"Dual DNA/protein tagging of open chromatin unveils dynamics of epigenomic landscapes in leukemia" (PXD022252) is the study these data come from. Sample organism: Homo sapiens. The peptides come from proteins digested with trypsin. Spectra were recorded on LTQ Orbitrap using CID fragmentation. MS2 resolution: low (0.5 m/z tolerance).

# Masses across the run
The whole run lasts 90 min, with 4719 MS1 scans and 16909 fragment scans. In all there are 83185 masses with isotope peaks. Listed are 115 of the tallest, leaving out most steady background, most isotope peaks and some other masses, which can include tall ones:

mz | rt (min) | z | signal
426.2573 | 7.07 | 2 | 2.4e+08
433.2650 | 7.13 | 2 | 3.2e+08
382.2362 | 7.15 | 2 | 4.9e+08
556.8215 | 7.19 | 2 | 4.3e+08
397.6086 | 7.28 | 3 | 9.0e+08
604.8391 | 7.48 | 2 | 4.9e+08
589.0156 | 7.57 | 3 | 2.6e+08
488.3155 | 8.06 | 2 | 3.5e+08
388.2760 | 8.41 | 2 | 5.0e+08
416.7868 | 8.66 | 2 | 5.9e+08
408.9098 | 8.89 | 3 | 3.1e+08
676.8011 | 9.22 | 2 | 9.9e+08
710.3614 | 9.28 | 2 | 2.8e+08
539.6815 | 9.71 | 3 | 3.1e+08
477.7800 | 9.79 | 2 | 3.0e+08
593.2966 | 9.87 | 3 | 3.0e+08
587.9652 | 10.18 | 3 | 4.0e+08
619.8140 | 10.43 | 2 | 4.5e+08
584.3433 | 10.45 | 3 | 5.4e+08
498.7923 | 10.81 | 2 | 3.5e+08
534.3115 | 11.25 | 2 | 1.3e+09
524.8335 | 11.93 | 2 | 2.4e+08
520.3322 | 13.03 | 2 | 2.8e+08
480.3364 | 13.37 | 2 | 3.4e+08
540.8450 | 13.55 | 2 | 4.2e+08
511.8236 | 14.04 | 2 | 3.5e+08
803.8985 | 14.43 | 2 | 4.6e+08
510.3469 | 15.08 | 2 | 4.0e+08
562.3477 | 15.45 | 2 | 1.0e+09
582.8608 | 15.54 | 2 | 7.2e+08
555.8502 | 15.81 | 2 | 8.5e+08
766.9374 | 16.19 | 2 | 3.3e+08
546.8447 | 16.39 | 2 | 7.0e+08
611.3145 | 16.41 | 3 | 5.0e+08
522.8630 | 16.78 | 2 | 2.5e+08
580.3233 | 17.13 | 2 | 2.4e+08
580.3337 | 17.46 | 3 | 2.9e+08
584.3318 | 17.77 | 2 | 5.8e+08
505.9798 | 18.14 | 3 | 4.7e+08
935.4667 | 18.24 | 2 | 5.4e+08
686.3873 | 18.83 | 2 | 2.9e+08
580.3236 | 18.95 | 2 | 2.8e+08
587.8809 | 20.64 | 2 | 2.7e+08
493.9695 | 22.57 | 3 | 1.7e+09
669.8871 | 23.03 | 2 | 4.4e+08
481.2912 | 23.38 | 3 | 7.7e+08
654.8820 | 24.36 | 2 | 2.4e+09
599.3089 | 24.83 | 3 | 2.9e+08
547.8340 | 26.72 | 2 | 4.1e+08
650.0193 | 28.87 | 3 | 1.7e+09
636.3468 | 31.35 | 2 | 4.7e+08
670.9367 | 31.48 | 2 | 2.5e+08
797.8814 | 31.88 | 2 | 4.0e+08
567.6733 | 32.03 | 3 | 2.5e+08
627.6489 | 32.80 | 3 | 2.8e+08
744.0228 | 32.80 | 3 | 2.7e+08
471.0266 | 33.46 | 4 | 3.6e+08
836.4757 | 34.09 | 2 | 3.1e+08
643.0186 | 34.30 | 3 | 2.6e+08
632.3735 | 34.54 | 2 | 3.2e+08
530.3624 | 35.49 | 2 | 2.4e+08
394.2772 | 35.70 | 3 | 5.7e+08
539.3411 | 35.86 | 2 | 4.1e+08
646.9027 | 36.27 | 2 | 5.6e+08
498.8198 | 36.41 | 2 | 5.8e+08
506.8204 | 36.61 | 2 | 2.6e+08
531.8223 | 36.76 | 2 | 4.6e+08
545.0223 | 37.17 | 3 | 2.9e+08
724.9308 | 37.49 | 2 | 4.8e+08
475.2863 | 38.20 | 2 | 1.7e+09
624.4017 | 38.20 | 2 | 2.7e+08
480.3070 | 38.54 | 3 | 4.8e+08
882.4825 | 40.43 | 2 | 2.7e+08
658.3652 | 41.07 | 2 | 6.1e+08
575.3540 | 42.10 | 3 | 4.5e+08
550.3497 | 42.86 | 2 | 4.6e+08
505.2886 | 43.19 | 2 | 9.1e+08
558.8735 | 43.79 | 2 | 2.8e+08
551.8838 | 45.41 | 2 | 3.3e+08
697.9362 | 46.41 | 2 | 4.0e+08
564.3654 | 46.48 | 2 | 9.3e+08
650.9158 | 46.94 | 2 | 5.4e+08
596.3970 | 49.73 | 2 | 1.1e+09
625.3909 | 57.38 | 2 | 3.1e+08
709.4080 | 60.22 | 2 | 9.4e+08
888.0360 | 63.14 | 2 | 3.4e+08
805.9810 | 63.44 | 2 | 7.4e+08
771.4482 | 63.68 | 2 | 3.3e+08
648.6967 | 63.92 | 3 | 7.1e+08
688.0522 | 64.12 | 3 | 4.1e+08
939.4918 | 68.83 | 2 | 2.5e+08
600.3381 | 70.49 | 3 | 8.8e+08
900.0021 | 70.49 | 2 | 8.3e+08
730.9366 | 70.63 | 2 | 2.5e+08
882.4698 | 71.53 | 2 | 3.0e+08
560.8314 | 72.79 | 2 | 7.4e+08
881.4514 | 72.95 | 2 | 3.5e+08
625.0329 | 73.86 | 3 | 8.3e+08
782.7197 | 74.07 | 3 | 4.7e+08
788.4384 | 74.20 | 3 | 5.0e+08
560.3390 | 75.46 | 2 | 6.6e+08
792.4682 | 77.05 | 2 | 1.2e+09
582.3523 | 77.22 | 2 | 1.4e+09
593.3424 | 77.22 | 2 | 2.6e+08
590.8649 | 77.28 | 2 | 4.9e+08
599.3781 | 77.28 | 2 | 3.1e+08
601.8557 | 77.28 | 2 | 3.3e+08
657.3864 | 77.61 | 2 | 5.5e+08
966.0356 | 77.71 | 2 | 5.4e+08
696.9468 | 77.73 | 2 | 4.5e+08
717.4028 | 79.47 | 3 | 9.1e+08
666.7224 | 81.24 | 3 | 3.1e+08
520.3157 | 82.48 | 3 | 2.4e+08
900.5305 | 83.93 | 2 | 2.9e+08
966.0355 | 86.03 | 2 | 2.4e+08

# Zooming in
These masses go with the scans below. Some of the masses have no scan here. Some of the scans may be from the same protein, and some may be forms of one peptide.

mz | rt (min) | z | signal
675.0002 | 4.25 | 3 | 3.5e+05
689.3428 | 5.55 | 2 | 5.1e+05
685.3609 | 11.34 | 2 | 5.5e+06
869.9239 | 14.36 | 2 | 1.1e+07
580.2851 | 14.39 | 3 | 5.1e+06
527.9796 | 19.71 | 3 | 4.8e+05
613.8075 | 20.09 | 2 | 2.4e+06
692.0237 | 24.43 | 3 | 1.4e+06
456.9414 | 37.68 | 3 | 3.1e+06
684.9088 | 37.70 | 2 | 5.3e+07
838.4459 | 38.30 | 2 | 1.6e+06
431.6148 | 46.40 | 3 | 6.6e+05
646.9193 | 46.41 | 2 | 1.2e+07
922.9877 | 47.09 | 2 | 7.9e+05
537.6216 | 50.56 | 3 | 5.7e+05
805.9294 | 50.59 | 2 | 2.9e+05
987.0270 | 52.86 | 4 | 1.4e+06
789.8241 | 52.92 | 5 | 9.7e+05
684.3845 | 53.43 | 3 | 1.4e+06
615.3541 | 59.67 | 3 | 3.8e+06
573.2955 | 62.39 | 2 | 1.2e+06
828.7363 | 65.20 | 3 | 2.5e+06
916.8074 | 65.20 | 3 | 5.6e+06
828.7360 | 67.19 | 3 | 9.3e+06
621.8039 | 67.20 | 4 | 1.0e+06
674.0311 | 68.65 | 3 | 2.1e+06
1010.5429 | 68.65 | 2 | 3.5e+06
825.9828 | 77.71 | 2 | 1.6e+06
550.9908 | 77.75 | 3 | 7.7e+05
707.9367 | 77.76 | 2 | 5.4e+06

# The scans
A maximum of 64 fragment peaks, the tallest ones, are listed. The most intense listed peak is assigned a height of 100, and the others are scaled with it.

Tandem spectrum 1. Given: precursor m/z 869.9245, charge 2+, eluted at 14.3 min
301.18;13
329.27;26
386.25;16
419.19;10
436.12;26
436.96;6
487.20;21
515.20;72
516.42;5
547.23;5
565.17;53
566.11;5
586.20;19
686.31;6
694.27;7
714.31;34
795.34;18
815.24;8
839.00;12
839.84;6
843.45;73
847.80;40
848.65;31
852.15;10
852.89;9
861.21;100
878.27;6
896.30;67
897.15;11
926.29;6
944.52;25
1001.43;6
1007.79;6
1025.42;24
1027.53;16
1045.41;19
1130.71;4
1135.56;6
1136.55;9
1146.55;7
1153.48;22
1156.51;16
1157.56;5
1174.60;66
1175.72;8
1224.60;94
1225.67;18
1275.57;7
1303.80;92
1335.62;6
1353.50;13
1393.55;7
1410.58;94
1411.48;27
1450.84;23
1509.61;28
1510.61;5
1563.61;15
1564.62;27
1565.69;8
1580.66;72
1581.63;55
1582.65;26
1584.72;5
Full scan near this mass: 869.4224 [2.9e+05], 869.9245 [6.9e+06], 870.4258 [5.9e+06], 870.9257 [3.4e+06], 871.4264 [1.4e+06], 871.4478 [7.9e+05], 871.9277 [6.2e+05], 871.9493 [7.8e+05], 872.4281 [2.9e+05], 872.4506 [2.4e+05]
Ion assignments: 301.18 is a1 | 329.27 is b1 | 386.25 is b2 | 419.19 is y3-NH3 | 436.12 is y3 | 436.96 is y3 isotope | 487.20 is a3 | 515.20 is b3 | 547.23 is y4-H2O | 565.17 is y4 | 566.11 is y4 isotope | 586.20 is b4 | 686.31 is a5 | 694.27 is y5 | 714.31 is b5 | 795.34 is y6 | 843.45 is b6 | 861.21 is parent-H2O++ | 878.27 is y7-H2O | 896.30 is y7 | 897.15 is y7 isotope | 926.29 is b7-H2O | 944.52 is b7 | 1025.42 is y8 | 1027.53 is b8-H2O | 1045.41 is b8 | 1135.56 is y9-H2O | 1136.55 is y9-NH3 | 1146.55 is a9 | 1153.48 is y9 | 1156.51 is b9-H2O | 1174.60 is b9 | 1175.72 is b9 isotope | 1224.60 is y10 | 1225.67 is y10 isotope | 1275.57 is a10 | 1303.80 is b10 | 1335.62 is y11-H2O | 1353.50 is y11 | 1393.55 is y12-NH3 | 1410.58 is y12 | 1411.48 is y12 isotope | 1450.84 is b11 | 1564.62 is b12 | 1565.69 is b12 isotope
Shortlist:
1) [TMT6plex]-VGEAQETTEEFNR - near certain, 99%
From: Cyclin-D1-binding protein 1 (CCNDBP1, O95273)

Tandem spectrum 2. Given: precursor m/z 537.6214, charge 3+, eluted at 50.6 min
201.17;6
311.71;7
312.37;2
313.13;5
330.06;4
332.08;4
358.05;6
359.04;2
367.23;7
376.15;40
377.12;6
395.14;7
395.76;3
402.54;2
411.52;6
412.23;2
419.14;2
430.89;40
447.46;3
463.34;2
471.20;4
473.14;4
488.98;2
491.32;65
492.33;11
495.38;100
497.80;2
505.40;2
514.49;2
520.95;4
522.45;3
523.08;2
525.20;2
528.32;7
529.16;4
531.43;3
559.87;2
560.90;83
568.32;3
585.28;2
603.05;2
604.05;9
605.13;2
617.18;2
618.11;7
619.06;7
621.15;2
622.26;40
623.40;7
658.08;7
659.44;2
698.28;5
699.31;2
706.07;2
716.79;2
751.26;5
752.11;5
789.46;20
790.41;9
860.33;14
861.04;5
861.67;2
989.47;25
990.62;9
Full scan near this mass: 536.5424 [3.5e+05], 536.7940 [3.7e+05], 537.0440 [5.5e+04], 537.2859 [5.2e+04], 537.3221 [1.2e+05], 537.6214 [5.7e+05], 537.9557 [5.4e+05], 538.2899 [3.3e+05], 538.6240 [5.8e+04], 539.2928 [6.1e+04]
Ion assignments: 376.15 is y1 | 377.12 is y1 isotope | 395.14 is b5++ | 430.89 is b6++ | 473.14 is y2-H2O | 491.32 is y2 | 492.33 is y2 isotope | 495.38 is b7++ | 560.90 is b8++ | 622.26 is y3 | 623.40 is y3 isotope | 751.26 is y4 | 789.46 is b5 | 790.41 is b5 isotope | 860.33 is b6 | 989.47 is b7 | 990.62 is b7 isotope
Shortlist:
1) [TMT6plex]-EVSLMAEMDK[TMT6plex] - near certain, 99%
From: SPATS2-like protein (SPATS2L, Q9NUQ6)

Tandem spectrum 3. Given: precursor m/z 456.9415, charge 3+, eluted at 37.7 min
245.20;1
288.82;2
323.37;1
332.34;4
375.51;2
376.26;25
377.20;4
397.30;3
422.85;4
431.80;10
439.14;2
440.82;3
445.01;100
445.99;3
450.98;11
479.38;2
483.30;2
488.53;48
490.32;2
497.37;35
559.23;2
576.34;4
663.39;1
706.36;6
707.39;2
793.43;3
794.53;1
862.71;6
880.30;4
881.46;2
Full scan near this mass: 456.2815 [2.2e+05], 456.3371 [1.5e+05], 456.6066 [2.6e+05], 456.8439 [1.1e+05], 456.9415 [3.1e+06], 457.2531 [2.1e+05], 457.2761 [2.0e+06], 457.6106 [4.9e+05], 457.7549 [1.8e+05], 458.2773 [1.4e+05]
Ion assignments: 288.82 is y3++ | 332.34 is y4++ | 376.26 is y1 | 377.20 is y1 isotope | 431.80 is b6-H2O++ | 440.82 is b6++ | 450.98 is parent-H2O+++ | 488.53 is b7-H2O++ | 497.37 is b7++ | 576.34 is y3 | 663.39 is y4 | 706.36 is b4 | 707.39 is b4 isotope | 793.43 is b5 | 794.53 is b5 isotope | 880.30 is b6 | 881.46 is b6 isotope
Shortlist:
1) [TMT6plex]-VETFSSLK[TMT6plex] - near certain, 99%
From: Zinc finger C3HC-type protein 1 (ZC3HC1, Q86WB0)

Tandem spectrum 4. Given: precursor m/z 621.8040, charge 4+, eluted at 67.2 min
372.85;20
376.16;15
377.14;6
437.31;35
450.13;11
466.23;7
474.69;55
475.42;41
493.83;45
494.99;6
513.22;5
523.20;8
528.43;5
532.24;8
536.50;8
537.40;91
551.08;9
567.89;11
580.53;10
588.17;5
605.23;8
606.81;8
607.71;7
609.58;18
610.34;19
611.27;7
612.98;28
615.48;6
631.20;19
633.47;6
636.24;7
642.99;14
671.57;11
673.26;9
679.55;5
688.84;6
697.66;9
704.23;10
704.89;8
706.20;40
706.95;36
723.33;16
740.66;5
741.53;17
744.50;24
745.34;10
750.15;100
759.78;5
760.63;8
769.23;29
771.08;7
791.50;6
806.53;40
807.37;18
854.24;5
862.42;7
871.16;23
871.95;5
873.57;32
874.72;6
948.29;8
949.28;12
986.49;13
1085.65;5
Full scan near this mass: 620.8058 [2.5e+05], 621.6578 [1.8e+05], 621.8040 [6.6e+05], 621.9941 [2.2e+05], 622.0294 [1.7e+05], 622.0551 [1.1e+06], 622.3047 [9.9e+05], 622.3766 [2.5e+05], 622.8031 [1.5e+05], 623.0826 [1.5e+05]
Ion assignments: 437.31 is b7++ | 450.13 is y3 | 474.69 is y7++ | 493.83 is b8++ | 537.40 is b9++ | 567.89 is y9++ | 631.20 is b5 | 636.24 is y4 | 704.23 is b12++ | 706.20 is y11++ | 723.33 is y5 | 744.50 is b6 | 745.34 is b6 isotope | 750.15 is y12++ | 769.23 is b13++ | 806.53 is y13++ | 871.16 is y14++ | 873.57 is b7 | 874.72 is b7 isotope | 986.49 is b8
Shortlist:
1) [TMT6plex]-N[Deamidated]GASALEISYNGEPQSWFQR - very likely, 90%
From: DNA (cytosine-5)-methyltransferase 1 (DNMT1, P26358)

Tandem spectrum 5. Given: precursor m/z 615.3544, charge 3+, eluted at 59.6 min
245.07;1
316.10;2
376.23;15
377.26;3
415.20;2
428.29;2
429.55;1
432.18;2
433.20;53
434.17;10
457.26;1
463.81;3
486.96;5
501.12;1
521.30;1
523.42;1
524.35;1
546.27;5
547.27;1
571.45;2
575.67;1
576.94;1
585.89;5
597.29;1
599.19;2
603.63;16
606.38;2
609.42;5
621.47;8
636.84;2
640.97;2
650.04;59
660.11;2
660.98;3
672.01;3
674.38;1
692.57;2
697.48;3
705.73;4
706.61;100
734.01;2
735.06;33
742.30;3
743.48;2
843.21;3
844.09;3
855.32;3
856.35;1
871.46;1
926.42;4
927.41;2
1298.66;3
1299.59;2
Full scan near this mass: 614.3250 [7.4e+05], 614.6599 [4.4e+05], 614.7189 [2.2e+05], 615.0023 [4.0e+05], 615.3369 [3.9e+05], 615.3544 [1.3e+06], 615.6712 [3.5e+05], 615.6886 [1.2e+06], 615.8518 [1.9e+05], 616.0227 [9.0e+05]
Ion assignments: 376.23 is y1 | 377.26 is y1 isotope | 433.20 is y2 | 434.17 is y2 isotope | 463.81 is b7++ | 546.27 is y3 | 547.27 is y3 isotope | 585.89 is b9++ | 609.42 is parent-H2O+++ | 621.47 is b10++ | 650.04 is b11++ | 697.48 is b12-H2O++ | 706.61 is b12++ | 735.06 is b13++ | 742.30 is b5 | 743.48 is b5 isotope | 855.32 is b6 | 856.35 is b6 isotope | 926.42 is b7 | 927.41 is b7 isotope | 1298.66 is b11 | 1299.59 is b11 isotope
Shortlist:
1) [TMT6plex]-NLN[Deamidated]GILADEAGLGK[TMT6plex] - very likely, 85%
2) none of these - long shot, 15%
From: E1A-binding protein p400 (EP400, Q96L91)

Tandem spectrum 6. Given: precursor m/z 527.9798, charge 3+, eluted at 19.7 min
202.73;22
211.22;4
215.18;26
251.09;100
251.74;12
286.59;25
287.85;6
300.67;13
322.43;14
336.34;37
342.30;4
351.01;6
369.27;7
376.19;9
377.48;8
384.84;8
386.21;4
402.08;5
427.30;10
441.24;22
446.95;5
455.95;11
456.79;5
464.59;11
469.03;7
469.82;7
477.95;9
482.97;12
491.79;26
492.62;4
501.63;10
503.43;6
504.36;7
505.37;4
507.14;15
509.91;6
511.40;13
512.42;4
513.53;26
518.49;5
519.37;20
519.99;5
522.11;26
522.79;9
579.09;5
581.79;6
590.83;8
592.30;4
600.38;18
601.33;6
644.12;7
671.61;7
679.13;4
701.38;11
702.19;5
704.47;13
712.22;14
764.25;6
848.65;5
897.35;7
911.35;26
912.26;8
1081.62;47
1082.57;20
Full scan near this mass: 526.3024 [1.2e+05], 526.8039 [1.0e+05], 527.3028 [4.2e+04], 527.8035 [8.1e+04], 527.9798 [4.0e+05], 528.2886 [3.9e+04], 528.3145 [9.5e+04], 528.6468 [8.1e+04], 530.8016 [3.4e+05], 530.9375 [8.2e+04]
Ion assignments: 251.09 is b2++ | 286.59 is b3++ | 300.67 is y5++ | 336.34 is b4++ | 384.84 is b5++ | 386.21 is b1 | 402.08 is y3 | 441.24 is b6++ | 482.97 is b7-H2O++ | 491.79 is b7++ | 503.43 is y4 | 522.11 is parent-H2O+++ | 590.83 is b9++ | 600.38 is y5 | 601.33 is y5 isotope | 701.38 is y6 | 702.19 is y6 isotope | 704.47 is b11++ | 911.35 is y8 | 912.26 is y8 isotope | 1081.62 is y10 | 1082.57 is y10 isotope
Shortlist:
1) [TMT6plex]-RN[Deamidated]AVPITPTLNR - near certain, 98%
From: Alpha-S2-casein (CSN1S2, P02663, Bos taurus), a common contaminant

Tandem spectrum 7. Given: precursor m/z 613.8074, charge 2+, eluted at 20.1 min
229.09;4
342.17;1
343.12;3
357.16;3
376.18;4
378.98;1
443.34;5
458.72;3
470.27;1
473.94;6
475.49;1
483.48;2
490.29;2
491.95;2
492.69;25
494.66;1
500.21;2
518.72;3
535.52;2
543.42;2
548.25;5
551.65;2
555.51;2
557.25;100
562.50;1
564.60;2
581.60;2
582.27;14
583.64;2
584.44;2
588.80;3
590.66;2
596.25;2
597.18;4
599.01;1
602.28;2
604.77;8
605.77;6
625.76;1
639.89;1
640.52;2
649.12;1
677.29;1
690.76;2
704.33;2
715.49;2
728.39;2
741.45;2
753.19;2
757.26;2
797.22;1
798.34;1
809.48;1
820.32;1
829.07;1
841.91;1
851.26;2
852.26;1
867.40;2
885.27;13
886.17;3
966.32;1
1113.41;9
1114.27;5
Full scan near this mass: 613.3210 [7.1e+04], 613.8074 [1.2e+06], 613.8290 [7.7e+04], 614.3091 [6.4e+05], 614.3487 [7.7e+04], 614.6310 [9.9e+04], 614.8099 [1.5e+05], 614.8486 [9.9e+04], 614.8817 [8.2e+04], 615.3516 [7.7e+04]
Ion assignments: nothing assigned
Shortlist: unknown

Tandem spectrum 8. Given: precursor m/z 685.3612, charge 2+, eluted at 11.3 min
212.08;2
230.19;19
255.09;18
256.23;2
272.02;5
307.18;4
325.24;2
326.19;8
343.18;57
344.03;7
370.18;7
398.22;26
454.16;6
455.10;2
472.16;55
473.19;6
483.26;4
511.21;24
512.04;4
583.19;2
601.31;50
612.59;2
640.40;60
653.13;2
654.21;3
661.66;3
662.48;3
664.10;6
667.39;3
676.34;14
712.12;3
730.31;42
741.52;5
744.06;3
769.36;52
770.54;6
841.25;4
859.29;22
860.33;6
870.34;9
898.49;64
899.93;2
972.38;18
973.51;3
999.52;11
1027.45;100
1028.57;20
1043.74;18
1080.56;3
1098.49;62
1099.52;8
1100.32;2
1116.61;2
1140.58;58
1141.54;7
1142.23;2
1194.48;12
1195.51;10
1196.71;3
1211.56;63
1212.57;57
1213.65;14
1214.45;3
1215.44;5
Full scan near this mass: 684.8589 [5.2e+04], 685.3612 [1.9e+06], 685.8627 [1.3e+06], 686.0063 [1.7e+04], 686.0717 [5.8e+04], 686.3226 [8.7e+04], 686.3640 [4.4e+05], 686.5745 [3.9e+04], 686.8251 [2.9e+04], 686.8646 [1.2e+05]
Ion assignments: 255.09 is y2-NH3 | 272.02 is y2 | 325.24 is y3-H2O | 326.19 is y3-NH3 | 343.18 is y3 | 370.18 is a2 | 398.22 is b2 | 454.16 is y4-H2O | 472.16 is y4 | 473.19 is y4 isotope | 483.26 is a3 | 511.21 is b3 | 512.04 is b3 isotope | 583.19 is y5-H2O | 601.31 is y5 | 640.40 is b4 | 676.34 is parent-H2O++ | 730.31 is y6 | 769.36 is b5 | 770.54 is b5 isotope | 841.25 is y7-H2O | 859.29 is y7 | 860.33 is y7 isotope | 870.34 is a6 | 898.49 is b6 | 972.38 is y8 | 973.51 is y8 isotope | 999.52 is a7 | 1027.45 is b7 | 1028.57 is b7 isotope | 1080.56 is b8-H2O | 1098.49 is b8 | 1099.52 is b8 isotope
Shortlist:
1) [TMT6plex]-PALEEEEAPR - near certain, 99%
From: FLYWCH-type zinc finger-containing protein 1 (FLYWCH1, Q4VC44)

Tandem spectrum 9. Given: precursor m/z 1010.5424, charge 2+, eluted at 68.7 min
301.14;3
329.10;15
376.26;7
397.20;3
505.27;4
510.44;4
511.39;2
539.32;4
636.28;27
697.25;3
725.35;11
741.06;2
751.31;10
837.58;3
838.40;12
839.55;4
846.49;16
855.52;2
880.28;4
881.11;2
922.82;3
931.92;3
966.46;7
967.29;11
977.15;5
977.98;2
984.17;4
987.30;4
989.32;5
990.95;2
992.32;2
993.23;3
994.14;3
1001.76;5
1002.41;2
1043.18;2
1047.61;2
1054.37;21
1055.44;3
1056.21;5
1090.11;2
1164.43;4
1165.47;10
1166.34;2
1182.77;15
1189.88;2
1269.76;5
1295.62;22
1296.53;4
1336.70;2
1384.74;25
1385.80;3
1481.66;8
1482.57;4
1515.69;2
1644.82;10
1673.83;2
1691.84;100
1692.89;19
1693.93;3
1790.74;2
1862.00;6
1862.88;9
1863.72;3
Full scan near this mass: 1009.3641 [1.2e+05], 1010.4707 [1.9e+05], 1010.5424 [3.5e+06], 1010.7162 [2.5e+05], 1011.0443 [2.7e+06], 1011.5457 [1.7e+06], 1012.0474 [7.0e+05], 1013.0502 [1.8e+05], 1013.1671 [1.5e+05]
Ion assignments: 301.14 is a1 | 329.10 is b1 | 376.26 is y1 | 505.27 is y2 | 539.32 is b3 | 636.28 is y3 | 697.25 is a4 | 725.35 is b4 | 751.31 is y4 | 838.40 is b5 | 839.55 is b5 isotope | 846.49 is y12++ | 880.28 is y5 | 881.11 is y5 isotope | 966.46 is b6 | 967.29 is y6 | 1054.37 is y7 | 1055.44 is y7 isotope | 1164.43 is y8-H2O | 1165.47 is y8-NH3 | 1166.34 is y8-NH3 isotope | 1182.77 is y8 | 1269.76 is b9 | 1295.62 is y9 | 1296.53 is y9 isotope | 1384.74 is b10 | 1385.80 is b10 isotope | 1481.66 is y10 | 1482.57 is y10 isotope | 1515.69 is b11 | 1644.82 is b12 | 1673.83 is y12-H2O | 1691.84 is y12 | 1692.89 is y12 isotope
Shortlist:
1) [TMT6plex]-VPLWLQSSEDMEK[TMT6plex] - near certain, 99%
From: Oxysterol-binding protein-related protein 3 (OSBPL3, Q9H4L5)

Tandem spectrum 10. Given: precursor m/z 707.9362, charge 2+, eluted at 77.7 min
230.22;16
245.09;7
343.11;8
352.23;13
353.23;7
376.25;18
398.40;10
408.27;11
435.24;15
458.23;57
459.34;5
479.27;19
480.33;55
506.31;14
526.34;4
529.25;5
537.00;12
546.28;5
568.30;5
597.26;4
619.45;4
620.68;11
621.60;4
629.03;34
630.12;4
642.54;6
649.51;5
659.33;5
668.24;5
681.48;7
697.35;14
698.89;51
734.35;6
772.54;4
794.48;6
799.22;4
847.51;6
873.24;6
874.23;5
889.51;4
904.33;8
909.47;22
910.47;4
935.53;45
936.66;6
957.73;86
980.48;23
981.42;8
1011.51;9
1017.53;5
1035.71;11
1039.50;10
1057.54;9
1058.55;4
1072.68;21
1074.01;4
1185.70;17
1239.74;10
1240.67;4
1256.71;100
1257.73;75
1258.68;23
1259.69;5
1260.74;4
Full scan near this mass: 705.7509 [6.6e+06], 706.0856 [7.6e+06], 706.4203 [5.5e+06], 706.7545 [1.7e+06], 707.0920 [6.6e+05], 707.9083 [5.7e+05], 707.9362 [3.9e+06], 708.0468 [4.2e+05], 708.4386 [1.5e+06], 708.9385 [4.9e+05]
Ion assignments: nothing assigned
Shortlist: not identified

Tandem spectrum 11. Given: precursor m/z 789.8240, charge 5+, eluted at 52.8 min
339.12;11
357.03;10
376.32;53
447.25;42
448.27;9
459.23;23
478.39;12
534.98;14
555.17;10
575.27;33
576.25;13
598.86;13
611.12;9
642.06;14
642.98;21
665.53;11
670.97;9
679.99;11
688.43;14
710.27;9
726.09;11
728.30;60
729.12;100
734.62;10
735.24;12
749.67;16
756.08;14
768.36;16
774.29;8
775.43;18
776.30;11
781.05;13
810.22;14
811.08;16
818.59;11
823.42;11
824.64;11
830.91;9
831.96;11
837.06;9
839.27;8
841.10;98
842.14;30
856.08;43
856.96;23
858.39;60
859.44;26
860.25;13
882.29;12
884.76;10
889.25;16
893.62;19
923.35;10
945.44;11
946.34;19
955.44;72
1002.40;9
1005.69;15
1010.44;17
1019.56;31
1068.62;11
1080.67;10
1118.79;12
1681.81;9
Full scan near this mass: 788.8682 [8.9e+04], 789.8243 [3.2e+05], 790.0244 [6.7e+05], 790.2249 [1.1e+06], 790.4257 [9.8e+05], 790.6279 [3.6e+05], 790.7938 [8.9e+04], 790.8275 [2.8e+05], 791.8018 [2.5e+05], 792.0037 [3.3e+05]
Ion assignments: 376.32 is y1 | 447.25 is y2 | 448.27 is y2 isotope | 459.23 is b2 | 478.39 is b7++ | 575.27 is y3 | 576.25 is y3 isotope | 679.99 is y10++ | 688.43 is y4 | 728.30 is y11++ | 841.10 is b14++ | 856.08 is y14++ | 858.39 is b6 | 859.44 is b6 isotope | 945.44 is y6 | 955.44 is b7 | 1005.69 is y17++ | 1068.62 is b8
Shortlist:
1) [TMT6plex]-TQPSSQPLQSGQVLPSATPTPSAPPTSQQELQAK[TMT6plex] - very likely, 90%
From: Nuclear receptor coactivator 5 (NCOA5, Q9HCD5)

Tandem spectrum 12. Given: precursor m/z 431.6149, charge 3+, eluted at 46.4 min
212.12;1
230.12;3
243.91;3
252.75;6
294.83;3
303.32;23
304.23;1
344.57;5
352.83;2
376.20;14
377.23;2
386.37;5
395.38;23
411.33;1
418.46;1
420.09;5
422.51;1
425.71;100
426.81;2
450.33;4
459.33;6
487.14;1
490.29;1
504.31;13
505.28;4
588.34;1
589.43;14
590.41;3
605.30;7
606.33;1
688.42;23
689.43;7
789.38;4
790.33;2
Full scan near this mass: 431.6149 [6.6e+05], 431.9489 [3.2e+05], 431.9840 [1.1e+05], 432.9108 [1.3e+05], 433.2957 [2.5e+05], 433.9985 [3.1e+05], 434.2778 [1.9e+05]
Ion assignments: 252.75 is y2++ | 303.32 is y3++ | 352.83 is y4++ | 376.20 is y1 | 386.37 is b5-H2O++ | 395.38 is b5++ | 425.71 is parent-H2O+++ | 490.29 is b2 | 504.31 is y2 | 505.28 is y2 isotope | 589.43 is b3 | 590.41 is b3 isotope | 605.30 is y3 | 606.33 is y3 isotope | 688.42 is b4 | 689.43 is b4 isotope | 789.38 is b5 | 790.33 is b5 isotope
Shortlist:
1) [TMT6plex]-FLVVTQK[TMT6plex] - near certain, 99%
From: E3 ubiquitin-protein ligase HUWE1 (HUWE1, Q7Z6Z7)

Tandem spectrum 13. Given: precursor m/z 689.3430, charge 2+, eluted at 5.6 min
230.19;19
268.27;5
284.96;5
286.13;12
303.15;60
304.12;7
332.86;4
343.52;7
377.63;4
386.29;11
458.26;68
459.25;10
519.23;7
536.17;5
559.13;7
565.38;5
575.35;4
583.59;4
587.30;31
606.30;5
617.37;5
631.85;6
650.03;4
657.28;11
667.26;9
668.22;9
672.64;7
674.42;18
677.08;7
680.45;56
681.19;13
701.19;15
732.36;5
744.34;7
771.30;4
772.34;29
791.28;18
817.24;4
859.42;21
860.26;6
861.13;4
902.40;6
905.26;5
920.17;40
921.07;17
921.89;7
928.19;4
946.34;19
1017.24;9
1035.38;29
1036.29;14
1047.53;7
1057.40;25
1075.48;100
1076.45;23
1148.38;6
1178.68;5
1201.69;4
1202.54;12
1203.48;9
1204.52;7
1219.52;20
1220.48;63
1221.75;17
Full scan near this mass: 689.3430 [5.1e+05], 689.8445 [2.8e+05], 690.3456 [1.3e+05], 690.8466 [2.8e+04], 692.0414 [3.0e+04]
Ion assignments: 286.13 is y2-NH3 | 303.15 is y2 | 458.26 is b2 | 459.25 is b2 isotope | 519.23 is y4 | 587.30 is b3 | 606.30 is y5 | 680.45 is parent-H2O++ | 701.19 is b4 | 744.34 is a5 | 772.34 is b5 | 791.28 is y7 | 859.42 is b6 | 860.26 is b6 isotope | 902.40 is y8-H2O | 920.17 is y8 | 921.07 is y8 isotope | 946.34 is b7 | 1035.38 is y9 | 1036.29 is y9 isotope | 1047.53 is a8 | 1057.40 is b8-H2O | 1075.48 is b8 | 1076.45 is b8 isotope
Shortlist:
1) [TMT6plex]-IDENASSEQR - near certain, 99%
From: E1A-binding protein p400 (EP400, Q96L91)

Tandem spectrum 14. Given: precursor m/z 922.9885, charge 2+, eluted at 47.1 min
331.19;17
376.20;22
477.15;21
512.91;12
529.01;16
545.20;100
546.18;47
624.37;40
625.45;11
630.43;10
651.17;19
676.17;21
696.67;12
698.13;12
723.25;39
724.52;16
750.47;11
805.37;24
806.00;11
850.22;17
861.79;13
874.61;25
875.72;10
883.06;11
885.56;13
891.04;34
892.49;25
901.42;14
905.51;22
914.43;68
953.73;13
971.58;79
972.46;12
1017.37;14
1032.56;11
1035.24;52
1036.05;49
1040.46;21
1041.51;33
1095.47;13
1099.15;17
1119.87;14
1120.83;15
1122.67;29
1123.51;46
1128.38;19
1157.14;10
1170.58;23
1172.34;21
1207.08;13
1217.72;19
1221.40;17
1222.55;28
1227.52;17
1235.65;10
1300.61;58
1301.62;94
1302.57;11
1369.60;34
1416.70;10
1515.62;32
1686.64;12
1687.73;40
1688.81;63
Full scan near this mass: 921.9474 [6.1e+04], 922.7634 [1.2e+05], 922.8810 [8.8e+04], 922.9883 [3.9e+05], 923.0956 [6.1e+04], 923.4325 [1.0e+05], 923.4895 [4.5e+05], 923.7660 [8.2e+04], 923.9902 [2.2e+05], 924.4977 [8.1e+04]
Ion assignments: 331.19 is b1 | 376.20 is y1 | 477.15 is y2 | 545.20 is b3 | 546.18 is b3 isotope | 624.37 is y3 | 625.45 is y3 isotope | 676.17 is b4 | 723.25 is y4 | 805.37 is b5 | 892.49 is b6 | 914.43 is parent-H2O++ | 953.73 is y6 | 1040.46 is y7 | 1122.67 is b8 | 1221.40 is b9 | 1300.61 is y9
Shortlist:
1) [TMT6plex]-TVDMESTEVFTK[TMT6plex] - near certain, 99%
From: Alpha-S2-casein (CSN1S2, P02663, Bos taurus), a common contaminant

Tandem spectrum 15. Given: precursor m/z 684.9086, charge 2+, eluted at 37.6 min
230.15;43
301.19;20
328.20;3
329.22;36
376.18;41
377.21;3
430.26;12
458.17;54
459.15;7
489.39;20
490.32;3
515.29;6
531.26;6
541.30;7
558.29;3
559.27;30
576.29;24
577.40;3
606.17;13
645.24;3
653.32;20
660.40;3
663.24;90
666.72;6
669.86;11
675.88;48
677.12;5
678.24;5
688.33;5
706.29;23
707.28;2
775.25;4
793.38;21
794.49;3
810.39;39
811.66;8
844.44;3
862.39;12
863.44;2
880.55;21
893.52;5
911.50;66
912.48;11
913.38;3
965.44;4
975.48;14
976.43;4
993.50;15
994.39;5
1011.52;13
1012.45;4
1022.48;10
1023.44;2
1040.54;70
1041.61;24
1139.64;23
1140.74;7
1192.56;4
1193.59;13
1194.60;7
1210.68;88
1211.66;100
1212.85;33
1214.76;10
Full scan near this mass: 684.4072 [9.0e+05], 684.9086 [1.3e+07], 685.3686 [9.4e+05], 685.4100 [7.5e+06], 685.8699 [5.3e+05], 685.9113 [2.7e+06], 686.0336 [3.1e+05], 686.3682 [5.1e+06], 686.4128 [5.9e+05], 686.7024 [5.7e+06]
The same neutral mass as scan 3, at another charge and at about the same time. The peaks in common include that scan's b4, b5, b6, y1, y3 and y4.
Ion assignments: 301.19 is a1 | 329.22 is b1 | 376.18 is y1 | 377.21 is y1 isotope | 430.26 is a2 | 458.17 is b2 | 459.15 is b2 isotope | 489.39 is y2 | 490.32 is y2 isotope | 531.26 is a3 | 541.30 is b3-H2O | 558.29 is y3-H2O | 559.27 is b3 | 576.29 is y3 | 577.40 is y3 isotope | 663.24 is y4 | 675.88 is parent-H2O++ | 688.33 is b4-H2O | 706.29 is b4 | 707.28 is b4 isotope | 793.38 is b5 | 794.49 is b5 isotope | 810.39 is y5 | 862.39 is b6-H2O | 863.44 is b6-H2O isotope | 880.55 is b6 | 893.52 is y6-H2O | 911.50 is y6 | 912.48 is y6 isotope | 965.44 is a7 | 975.48 is b7-H2O | 976.43 is b7-H2O isotope | 993.50 is b7 | 994.39 is b7 isotope | 1022.48 is y7-H2O | 1040.54 is y7 | 1041.61 is y7 isotope
Shortlist:
1) [TMT6plex]-VETFSSLK[TMT6plex] - near certain, 99%
From: Zinc finger C3HC-type protein 1 (ZC3HC1, Q86WB0)

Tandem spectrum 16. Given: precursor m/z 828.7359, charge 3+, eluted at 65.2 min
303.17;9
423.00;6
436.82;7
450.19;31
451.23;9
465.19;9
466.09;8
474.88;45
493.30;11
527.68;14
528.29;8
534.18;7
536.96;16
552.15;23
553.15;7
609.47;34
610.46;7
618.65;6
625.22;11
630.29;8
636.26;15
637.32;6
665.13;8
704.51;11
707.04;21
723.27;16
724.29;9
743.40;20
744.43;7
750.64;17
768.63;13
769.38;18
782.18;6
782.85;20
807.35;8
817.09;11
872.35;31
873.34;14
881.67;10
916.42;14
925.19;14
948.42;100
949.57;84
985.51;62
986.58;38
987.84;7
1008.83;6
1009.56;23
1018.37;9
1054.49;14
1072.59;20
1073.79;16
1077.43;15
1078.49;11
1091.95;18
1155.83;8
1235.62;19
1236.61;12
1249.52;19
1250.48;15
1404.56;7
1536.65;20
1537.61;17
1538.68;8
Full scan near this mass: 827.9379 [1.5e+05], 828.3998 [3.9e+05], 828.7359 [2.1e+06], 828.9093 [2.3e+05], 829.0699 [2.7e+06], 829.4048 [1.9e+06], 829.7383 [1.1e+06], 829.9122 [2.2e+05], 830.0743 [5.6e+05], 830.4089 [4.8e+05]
The same neutral mass as scan 4, in a different charge state, but 2 min earlier. A modification may sit on another residue here, which would move the fragments between the two sites. The peaks in common include that scan's b7++, b9++, b12++, y3, y4, y5, y7++ and y12++.
Ion assignments: 303.17 is y2 | 436.82 is b7++ | 450.19 is y3 | 451.23 is y3 isotope | 474.88 is y7++ | 493.30 is b8++ | 536.96 is b9++ | 609.47 is b10-H2O++ | 625.22 is y10++ | 630.29 is b5 | 636.26 is y4 | 637.32 is y4 isotope | 704.51 is b12++ | 707.04 is y11++ | 723.27 is y5 | 724.29 is y5 isotope | 743.40 is b6 | 744.43 is b6 isotope | 750.64 is y12++ | 807.35 is y13++ | 872.35 is b7 or b15-H2O++ | 881.67 is b15++ | 925.19 is b16++ | 948.42 is y7 | 985.51 is b8 | 986.58 is b8 isotope | 1008.83 is b17-H2O++ | 1018.37 is b17++ | 1054.49 is b9-H2O | 1072.59 is b9 | 1073.79 is b9 isotope | 1077.43 is y8 | 1078.49 is y8 isotope | 1091.95 is b18++ | 1155.83 is b19++ | 1235.62 is b10 | 1236.61 is b10 isotope | 1249.52 is y10 | 1250.48 is y10 isotope | 1536.65 is b13 | 1537.61 is b13 isotope
Shortlist:
1) [TMT6plex]-NGASALEISYN[Deamidated]GEPQSWFQR - very likely, 90%
From: DNA (cytosine-5)-methyltransferase 1 (DNMT1, P26358)

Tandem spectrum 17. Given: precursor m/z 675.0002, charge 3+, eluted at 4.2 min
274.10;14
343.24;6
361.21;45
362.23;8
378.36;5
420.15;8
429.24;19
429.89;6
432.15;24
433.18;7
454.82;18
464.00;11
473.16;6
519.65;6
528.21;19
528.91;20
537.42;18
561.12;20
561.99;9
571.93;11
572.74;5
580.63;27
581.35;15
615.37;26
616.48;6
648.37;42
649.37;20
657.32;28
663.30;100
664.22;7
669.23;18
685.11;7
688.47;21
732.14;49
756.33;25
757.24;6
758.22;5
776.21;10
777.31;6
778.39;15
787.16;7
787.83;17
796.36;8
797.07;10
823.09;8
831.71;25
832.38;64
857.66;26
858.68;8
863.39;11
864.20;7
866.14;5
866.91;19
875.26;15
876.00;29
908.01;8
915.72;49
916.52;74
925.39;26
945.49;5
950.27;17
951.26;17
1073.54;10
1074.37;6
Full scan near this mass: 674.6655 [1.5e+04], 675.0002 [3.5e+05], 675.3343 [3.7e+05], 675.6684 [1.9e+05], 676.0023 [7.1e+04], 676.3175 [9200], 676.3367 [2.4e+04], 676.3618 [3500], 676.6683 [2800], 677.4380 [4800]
Ion assignments: 274.10 is y2 | 361.21 is y3 | 362.23 is y3 isotope | 432.15 is y4 or y8++ | 528.21 is b8-H2O++ | 537.42 is b8++ | 561.12 is y5 | 561.99 is y5 isotope | 571.93 is b9-H2O++ | 580.63 is b9++ | 615.37 is b10-H2O++ | 648.37 is y6 | 649.37 is y6 isotope | 657.32 is a4 | 669.23 is parent-H2O+++ | 688.47 is b11++ | 732.14 is b12++ | 756.33 is b5 | 757.24 is b5 isotope | 776.21 is y7 | 777.31 is y7 isotope | 796.36 is b13++ | 823.09 is b14-H2O++ | 832.38 is b14++ | 863.39 is y8 | 864.20 is y8 isotope | 875.26 is b15++ | 915.72 is b16-H2O++ | 925.39 is b16++ | 950.27 is y9 | 1073.54 is b8 | 1074.37 is b8 isotope
Shortlist:
1) [TMT6plex]-QQQAATSESSQSEASVR - near certain, 99%
From: E3 ubiquitin-protein ligase HUWE1 (HUWE1, Q7Z6Z7)

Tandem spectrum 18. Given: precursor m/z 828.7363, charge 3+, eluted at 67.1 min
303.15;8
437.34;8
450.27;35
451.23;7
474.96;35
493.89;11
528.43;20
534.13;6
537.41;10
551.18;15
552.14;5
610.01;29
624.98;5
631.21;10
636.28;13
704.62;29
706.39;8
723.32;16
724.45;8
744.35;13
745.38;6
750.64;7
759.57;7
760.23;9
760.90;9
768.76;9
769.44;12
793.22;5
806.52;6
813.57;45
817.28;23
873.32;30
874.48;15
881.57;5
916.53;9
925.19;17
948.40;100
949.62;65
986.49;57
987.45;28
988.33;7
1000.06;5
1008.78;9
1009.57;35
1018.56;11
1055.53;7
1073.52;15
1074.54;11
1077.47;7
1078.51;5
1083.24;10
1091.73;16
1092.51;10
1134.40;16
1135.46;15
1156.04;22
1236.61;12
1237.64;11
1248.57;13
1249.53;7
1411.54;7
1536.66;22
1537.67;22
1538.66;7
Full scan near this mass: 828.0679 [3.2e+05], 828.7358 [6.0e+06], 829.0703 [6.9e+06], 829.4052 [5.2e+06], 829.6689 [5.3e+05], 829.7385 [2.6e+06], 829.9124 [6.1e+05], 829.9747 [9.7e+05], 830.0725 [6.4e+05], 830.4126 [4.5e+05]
The same neutral mass as scan 4, in a different charge state and at about the same time. Recurring here: that scan's b12++, b13++, y3, y4, y5, y7++, y11++ and y13++.
Ion assignments: 303.15 is y2 | 437.34 is b7++ | 450.27 is y3 | 451.23 is y3 isotope | 474.96 is y7++ | 493.89 is b8++ | 537.41 is b9++ | 610.01 is b10-H2O++ | 624.98 is y10++ | 631.21 is b5 | 636.28 is y4 | 704.62 is b12++ | 706.39 is y11++ | 723.32 is y5 | 724.45 is y5 isotope | 744.35 is b6 | 745.38 is b6 isotope | 768.76 is b13++ | 806.52 is y13++ | 817.28 is b14++ | 873.32 is b7 | 874.48 is b7 isotope | 881.57 is b15++ | 925.19 is b16++ | 948.40 is y7 | 986.49 is b8 | 987.45 is b8 isotope | 1055.53 is b9-H2O | 1073.52 is b9 | 1074.54 is b9 isotope | 1077.47 is y8 | 1078.51 is y8 isotope | 1091.73 is b18++ | 1134.40 is y9 | 1156.04 is b19++ | 1236.61 is b10 | 1237.64 is b10 isotope | 1248.57 is y10 | 1249.53 is y10 isotope | 1411.54 is y11 | 1536.66 is b13 | 1537.67 is b13 isotope
Shortlist:
1) [TMT6plex]-N[Deamidated]GASALEISYNGEPQSWFQR - very likely, 95%
From: DNA (cytosine-5)-methyltransferase 1 (DNMT1, P26358)

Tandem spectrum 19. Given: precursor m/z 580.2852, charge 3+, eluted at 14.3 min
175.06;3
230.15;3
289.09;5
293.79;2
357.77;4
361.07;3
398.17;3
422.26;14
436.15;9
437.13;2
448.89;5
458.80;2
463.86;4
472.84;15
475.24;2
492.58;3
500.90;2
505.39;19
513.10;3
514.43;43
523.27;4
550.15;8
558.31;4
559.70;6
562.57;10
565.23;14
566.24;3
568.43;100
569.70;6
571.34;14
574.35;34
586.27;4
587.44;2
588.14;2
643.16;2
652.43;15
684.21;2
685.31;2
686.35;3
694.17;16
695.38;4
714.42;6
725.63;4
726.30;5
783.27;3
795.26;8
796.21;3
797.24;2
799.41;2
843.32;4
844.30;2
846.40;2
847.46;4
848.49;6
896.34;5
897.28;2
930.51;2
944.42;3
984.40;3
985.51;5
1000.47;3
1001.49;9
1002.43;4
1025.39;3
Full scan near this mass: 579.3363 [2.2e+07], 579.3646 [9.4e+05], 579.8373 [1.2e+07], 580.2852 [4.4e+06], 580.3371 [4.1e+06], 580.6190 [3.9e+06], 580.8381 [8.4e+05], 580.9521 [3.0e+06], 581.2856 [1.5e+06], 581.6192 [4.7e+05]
Same neutral mass as scan 1, in a different charge state and at about the same time. Recurring here: scan 1's b6, b7, y3, y4, y5, y6, y7 and y8.
Ion assignments: 175.06 is y1 | 289.09 is y2 | 398.17 is y6++ | 422.26 is b6++ | 436.15 is y3 | 437.13 is y3 isotope | 472.84 is b7++ | 514.43 is b8-H2O++ | 523.27 is b8++ | 565.23 is y4 | 566.24 is y4 isotope | 568.43 is y9-H2O++ | 574.35 is parent-H2O+++ | 586.27 is b4 | 652.43 is b10++ | 694.17 is y5 | 714.42 is b5 | 795.26 is y6 | 796.21 is y6 isotope | 843.32 is b6 | 844.30 is b6 isotope | 896.34 is y7 | 897.28 is y7 isotope | 944.42 is b7 | 1025.39 is y8
Shortlist:
1) [TMT6plex]-VGEAQETTEEFNR - near certain, 99%
From: Cyclin-D1-binding protein 1 (CCNDBP1, O95273)

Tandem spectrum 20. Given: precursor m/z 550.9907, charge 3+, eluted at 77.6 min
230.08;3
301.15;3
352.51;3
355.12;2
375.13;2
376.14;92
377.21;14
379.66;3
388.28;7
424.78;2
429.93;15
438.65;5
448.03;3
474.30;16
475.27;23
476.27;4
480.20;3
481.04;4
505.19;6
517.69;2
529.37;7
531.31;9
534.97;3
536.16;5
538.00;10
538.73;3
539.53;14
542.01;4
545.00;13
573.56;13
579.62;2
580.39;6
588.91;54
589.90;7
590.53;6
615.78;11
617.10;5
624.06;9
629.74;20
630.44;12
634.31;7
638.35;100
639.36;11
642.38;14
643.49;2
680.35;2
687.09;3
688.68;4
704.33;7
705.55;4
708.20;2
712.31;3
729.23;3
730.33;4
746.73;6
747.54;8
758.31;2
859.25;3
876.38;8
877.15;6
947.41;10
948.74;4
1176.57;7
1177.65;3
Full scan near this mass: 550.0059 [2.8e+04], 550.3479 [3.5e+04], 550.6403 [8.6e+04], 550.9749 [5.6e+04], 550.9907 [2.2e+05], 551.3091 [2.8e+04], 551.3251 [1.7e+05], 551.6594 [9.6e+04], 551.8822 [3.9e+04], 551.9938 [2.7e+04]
Ion assignments: 376.14 is y1 | 377.21 is y1 isotope | 388.28 is y5++ | 429.93 is b5-H2O++ | 438.65 is b5++ | 474.30 is b6++ | 475.27 is y2 | 476.27 is y2 isotope | 505.19 is y7++ | 529.37 is b2 | 531.31 is b7++ | 545.00 is parent-H2O+++ | 588.91 is b8++ | 629.74 is b9-H2O++ or b9-NH3++ | 638.35 is b9++ | 642.38 is b3 | 643.49 is b3 isotope | 704.33 is y4 | 758.31 is y5-NH3 | 876.38 is b5 | 947.41 is b6 | 1176.57 is b8 | 1177.65 is b8 isotope
Shortlist:
1) [TMT6plex]-LWLSFANDVK[TMT6plex] - near certain, 99%
From: AP-4 complex subunit epsilon-1 (AP4E1, Q9UPM8)

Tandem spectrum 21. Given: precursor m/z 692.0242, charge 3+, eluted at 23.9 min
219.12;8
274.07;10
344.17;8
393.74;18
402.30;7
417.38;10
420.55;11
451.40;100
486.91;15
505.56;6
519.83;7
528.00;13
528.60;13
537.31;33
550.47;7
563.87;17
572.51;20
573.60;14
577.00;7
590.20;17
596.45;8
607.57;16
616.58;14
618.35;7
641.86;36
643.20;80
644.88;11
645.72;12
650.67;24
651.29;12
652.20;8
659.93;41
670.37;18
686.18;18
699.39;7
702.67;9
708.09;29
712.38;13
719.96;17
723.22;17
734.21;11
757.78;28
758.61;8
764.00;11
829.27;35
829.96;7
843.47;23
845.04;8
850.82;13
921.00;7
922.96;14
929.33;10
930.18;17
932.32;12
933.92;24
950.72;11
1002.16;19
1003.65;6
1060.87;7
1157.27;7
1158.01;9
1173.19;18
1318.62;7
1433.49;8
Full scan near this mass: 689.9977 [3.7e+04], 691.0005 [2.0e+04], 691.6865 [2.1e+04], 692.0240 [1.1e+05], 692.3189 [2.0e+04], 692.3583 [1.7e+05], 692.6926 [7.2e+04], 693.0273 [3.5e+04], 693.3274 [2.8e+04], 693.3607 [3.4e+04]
Ion assignments: 344.17 is b4++ | 393.74 is b5++ | 451.40 is b6++ | 486.91 is b7++ | 528.00 is y4-H2O or b8-H2O++ | 537.31 is b8++ | 572.51 is b9++ | 616.58 is b10++ | 643.20 is y5 | 644.88 is y12++ | 650.67 is b11-H2O++ | 659.93 is b11++ | 686.18 is parent-H2O+++ | 829.27 is b14++ | 843.47 is y7 | 845.04 is y16++ | 930.18 is y8 | 950.72 is b16++ | 1318.62 is b11
Shortlist:
1) [TMT6plex]-RDGEVDATASSIPELER - near certain, 99%
From: Bromodomain adjacent to zinc finger domain protein 2A (BAZ2A, Q9UIF9)

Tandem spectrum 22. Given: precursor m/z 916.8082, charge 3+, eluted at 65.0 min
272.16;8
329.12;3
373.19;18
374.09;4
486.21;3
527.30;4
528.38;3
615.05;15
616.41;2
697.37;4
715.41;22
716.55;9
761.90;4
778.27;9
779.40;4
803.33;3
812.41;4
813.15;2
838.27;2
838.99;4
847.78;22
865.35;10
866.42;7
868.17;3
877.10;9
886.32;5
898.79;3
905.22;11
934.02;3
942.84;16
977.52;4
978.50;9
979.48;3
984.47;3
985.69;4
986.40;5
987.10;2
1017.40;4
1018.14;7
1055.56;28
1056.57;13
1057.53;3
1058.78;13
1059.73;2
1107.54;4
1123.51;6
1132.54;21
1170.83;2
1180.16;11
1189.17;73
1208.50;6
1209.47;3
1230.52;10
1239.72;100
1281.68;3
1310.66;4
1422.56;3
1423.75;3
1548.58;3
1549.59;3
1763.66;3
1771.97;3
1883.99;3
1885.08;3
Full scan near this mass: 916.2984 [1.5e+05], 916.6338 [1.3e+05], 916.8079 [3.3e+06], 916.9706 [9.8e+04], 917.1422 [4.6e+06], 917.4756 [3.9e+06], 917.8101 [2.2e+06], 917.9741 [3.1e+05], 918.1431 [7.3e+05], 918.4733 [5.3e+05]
Ion assignments: 272.16 is y2 | 373.19 is y3 | 374.09 is y3 isotope | 486.21 is y4 | 527.30 is b3 | 715.41 is b5 | 716.55 is b5 isotope | 761.90 is b14-H2O++ | 778.27 is y6 | 779.40 is y6 isotope | 847.78 is y15++ | 865.35 is y7 | 877.10 is b16-H2O++ | 942.84 is b17++ | 978.50 is y8 | 979.48 is y8 isotope | 984.47 is b8 | 1017.40 is y19++ | 1055.56 is b9 | 1056.57 is b9 isotope | 1058.78 is b19-H2O++ or y20-H2O++ | 1107.54 is y9 | 1132.54 is b20++ | 1208.50 is y10 | 1209.47 is y10 isotope | 1230.52 is b22-H2O++ or b22-NH3++ | 1281.68 is b11 | 1883.99 is b17 | 1885.08 is b17 isotope
Shortlist:
1) [TMT6plex]-ALLSTPN[Deamidated]GAPEGTTTEISYEITPR - very likely, 95%
From: Bromodomain adjacent to zinc finger domain protein 2A (BAZ2A, Q9UIF9)

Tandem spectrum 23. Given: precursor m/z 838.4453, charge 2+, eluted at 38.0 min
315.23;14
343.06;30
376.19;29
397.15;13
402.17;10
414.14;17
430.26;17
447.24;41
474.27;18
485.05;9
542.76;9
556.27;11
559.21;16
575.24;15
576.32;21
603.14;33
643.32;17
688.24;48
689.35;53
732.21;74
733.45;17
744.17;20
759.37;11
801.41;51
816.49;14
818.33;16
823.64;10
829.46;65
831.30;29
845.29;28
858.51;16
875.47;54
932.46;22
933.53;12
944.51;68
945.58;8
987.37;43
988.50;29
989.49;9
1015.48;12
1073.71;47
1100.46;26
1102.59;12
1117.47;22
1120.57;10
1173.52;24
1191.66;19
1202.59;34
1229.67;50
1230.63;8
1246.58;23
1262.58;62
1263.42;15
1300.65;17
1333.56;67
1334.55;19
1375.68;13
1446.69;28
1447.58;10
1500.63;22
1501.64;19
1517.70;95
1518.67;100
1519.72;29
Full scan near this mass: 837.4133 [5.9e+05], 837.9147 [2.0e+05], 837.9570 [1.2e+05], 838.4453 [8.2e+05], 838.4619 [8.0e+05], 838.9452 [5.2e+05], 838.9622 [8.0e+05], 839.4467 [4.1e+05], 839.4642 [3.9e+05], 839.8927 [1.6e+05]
Ion assignments: 315.23 is a1 | 343.06 is b1 | 397.15 is y4-NH3 | 414.14 is y4 | 474.27 is b2 | 485.05 is y5 | 556.27 is y6 | 575.24 is a3 | 603.14 is b3 | 643.32 is y7 | 732.21 is b4 | 744.17 is y8 | 829.46 is parent-H2O++ | 831.30 is y9 | 845.29 is b5 | 932.46 is b6 | 933.53 is b6 isotope | 944.51 is y10 | 945.58 is y10 isotope | 1015.48 is b7-H2O | 1073.71 is y11 | 1102.59 is b8-H2O | 1120.57 is b8 | 1173.52 is b9-H2O | 1191.66 is b9 | 1202.59 is y12 | 1262.58 is b10 | 1263.42 is b10 isotope | 1333.56 is y13 | 1334.55 is y13 isotope
Shortlist:
1) [TMT6plex]-LMEEISTSAAPAAR - near certain, 99%
From: E1A-binding protein p400 (EP400, Q96L91)

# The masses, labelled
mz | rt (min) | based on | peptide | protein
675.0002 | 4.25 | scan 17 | [TMT6plex]-QQQAATSESSQSEASVR | HUWE1
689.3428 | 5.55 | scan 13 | [TMT6plex]-IDENASSEQR | EP400
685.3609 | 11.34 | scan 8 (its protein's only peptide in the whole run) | [TMT6plex]-PALEEEEAPR | FLYWCH1 (rests on one peptide)
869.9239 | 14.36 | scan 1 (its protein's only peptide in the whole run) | [TMT6plex]-VGEAQETTEEFNR | CCNDBP1 (rests on one peptide)
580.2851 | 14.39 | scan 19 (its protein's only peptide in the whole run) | [TMT6plex]-VGEAQETTEEFNR | CCNDBP1 (rests on one peptide)
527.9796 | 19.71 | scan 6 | [TMT6plex]-RN[Deamidated]AVPITPTLNR | CSN1S2 of Bos taurus, a contaminant
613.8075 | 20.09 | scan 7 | unknown | -
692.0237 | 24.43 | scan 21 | [TMT6plex]-RDGEVDATASSIPELER | BAZ2A
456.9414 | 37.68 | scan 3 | [TMT6plex]-VETFSSLK[TMT6plex] | ZC3HC1
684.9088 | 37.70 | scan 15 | [TMT6plex]-VETFSSLK[TMT6plex] | ZC3HC1
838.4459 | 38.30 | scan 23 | [TMT6plex]-LMEEISTSAAPAAR | EP400
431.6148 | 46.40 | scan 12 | [TMT6plex]-FLVVTQK[TMT6plex] | HUWE1
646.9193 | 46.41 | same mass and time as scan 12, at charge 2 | [TMT6plex]-FLVVTQK[TMT6plex] | HUWE1
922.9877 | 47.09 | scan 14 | [TMT6plex]-TVDMESTEVFTK[TMT6plex] | CSN1S2 of Bos taurus, a contaminant
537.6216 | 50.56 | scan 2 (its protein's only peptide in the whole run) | [TMT6plex]-EVSLMAEMDK[TMT6plex] | SPATS2L (rests on one peptide)
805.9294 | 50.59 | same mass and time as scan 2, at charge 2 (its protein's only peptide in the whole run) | [TMT6plex]-EVSLMAEMDK[TMT6plex] | SPATS2L (rests on one peptide)
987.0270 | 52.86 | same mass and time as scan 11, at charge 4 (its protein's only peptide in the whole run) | [TMT6plex]-TQPSSQPLQSGQVLPSATPTPSAPPTSQQELQAK[TMT6plex] | NCOA5 (rests on one peptide)
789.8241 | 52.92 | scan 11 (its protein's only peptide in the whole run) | [TMT6plex]-TQPSSQPLQSGQVLPSATPTPSAPPTSQQELQAK[TMT6plex] | NCOA5 (rests on one peptide)
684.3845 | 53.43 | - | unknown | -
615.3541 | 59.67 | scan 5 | [TMT6plex]-NLN[Deamidated]GILADEAGLGK[TMT6plex] | EP400
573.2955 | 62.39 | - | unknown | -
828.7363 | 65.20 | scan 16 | [TMT6plex]-NGASALEISYN[Deamidated]GEPQSWFQR | DNMT1
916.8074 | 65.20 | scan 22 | [TMT6plex]-ALLSTPN[Deamidated]GAPEGTTTEISYEITPR | BAZ2A
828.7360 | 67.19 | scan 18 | [TMT6plex]-N[Deamidated]GASALEISYNGEPQSWFQR | DNMT1
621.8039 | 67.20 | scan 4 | [TMT6plex]-N[Deamidated]GASALEISYNGEPQSWFQR | DNMT1
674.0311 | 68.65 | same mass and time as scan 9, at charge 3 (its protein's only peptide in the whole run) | [TMT6plex]-VPLWLQSSEDMEK[TMT6plex] | OSBPL3 (rests on one peptide)
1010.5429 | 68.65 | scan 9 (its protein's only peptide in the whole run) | [TMT6plex]-VPLWLQSSEDMEK[TMT6plex] | OSBPL3 (rests on one peptide)
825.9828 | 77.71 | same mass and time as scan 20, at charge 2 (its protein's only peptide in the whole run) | [TMT6plex]-LWLSFANDVK[TMT6plex] | AP4E1 (rests on one peptide)
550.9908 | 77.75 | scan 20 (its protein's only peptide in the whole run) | [TMT6plex]-LWLSFANDVK[TMT6plex] | AP4E1 (rests on one peptide)
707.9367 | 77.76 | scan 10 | unknown | -

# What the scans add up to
- Scans 5, 13 and 23: 3 peptides of E1A-binding protein p400 (EP400, Q96L91). These scans cover residues 1109-1122, 1439-1452 and 1944-1953 of its 3159 residues.
- Scans 6 and 14: 2 peptides of Alpha-S2-casein (CSN1S2, P02663, Bos taurus), a common contaminant. These scans cover residues 129-140 and 153-164 of its 222 residues.
- Scans 12 and 17: 2 peptides of E3 ubiquitin-protein ligase HUWE1 (HUWE1, Q7Z6Z7). These scans cover residues 1241-1247 and 3788-3804 of its 4374 residues.
- Scans 21 and 22: 2 peptides of Bromodomain adjacent to zinc finger domain protein 2A (BAZ2A, Q9UIF9). These scans cover residues 1072-1088 and 1617-1640 of its 1905 residues.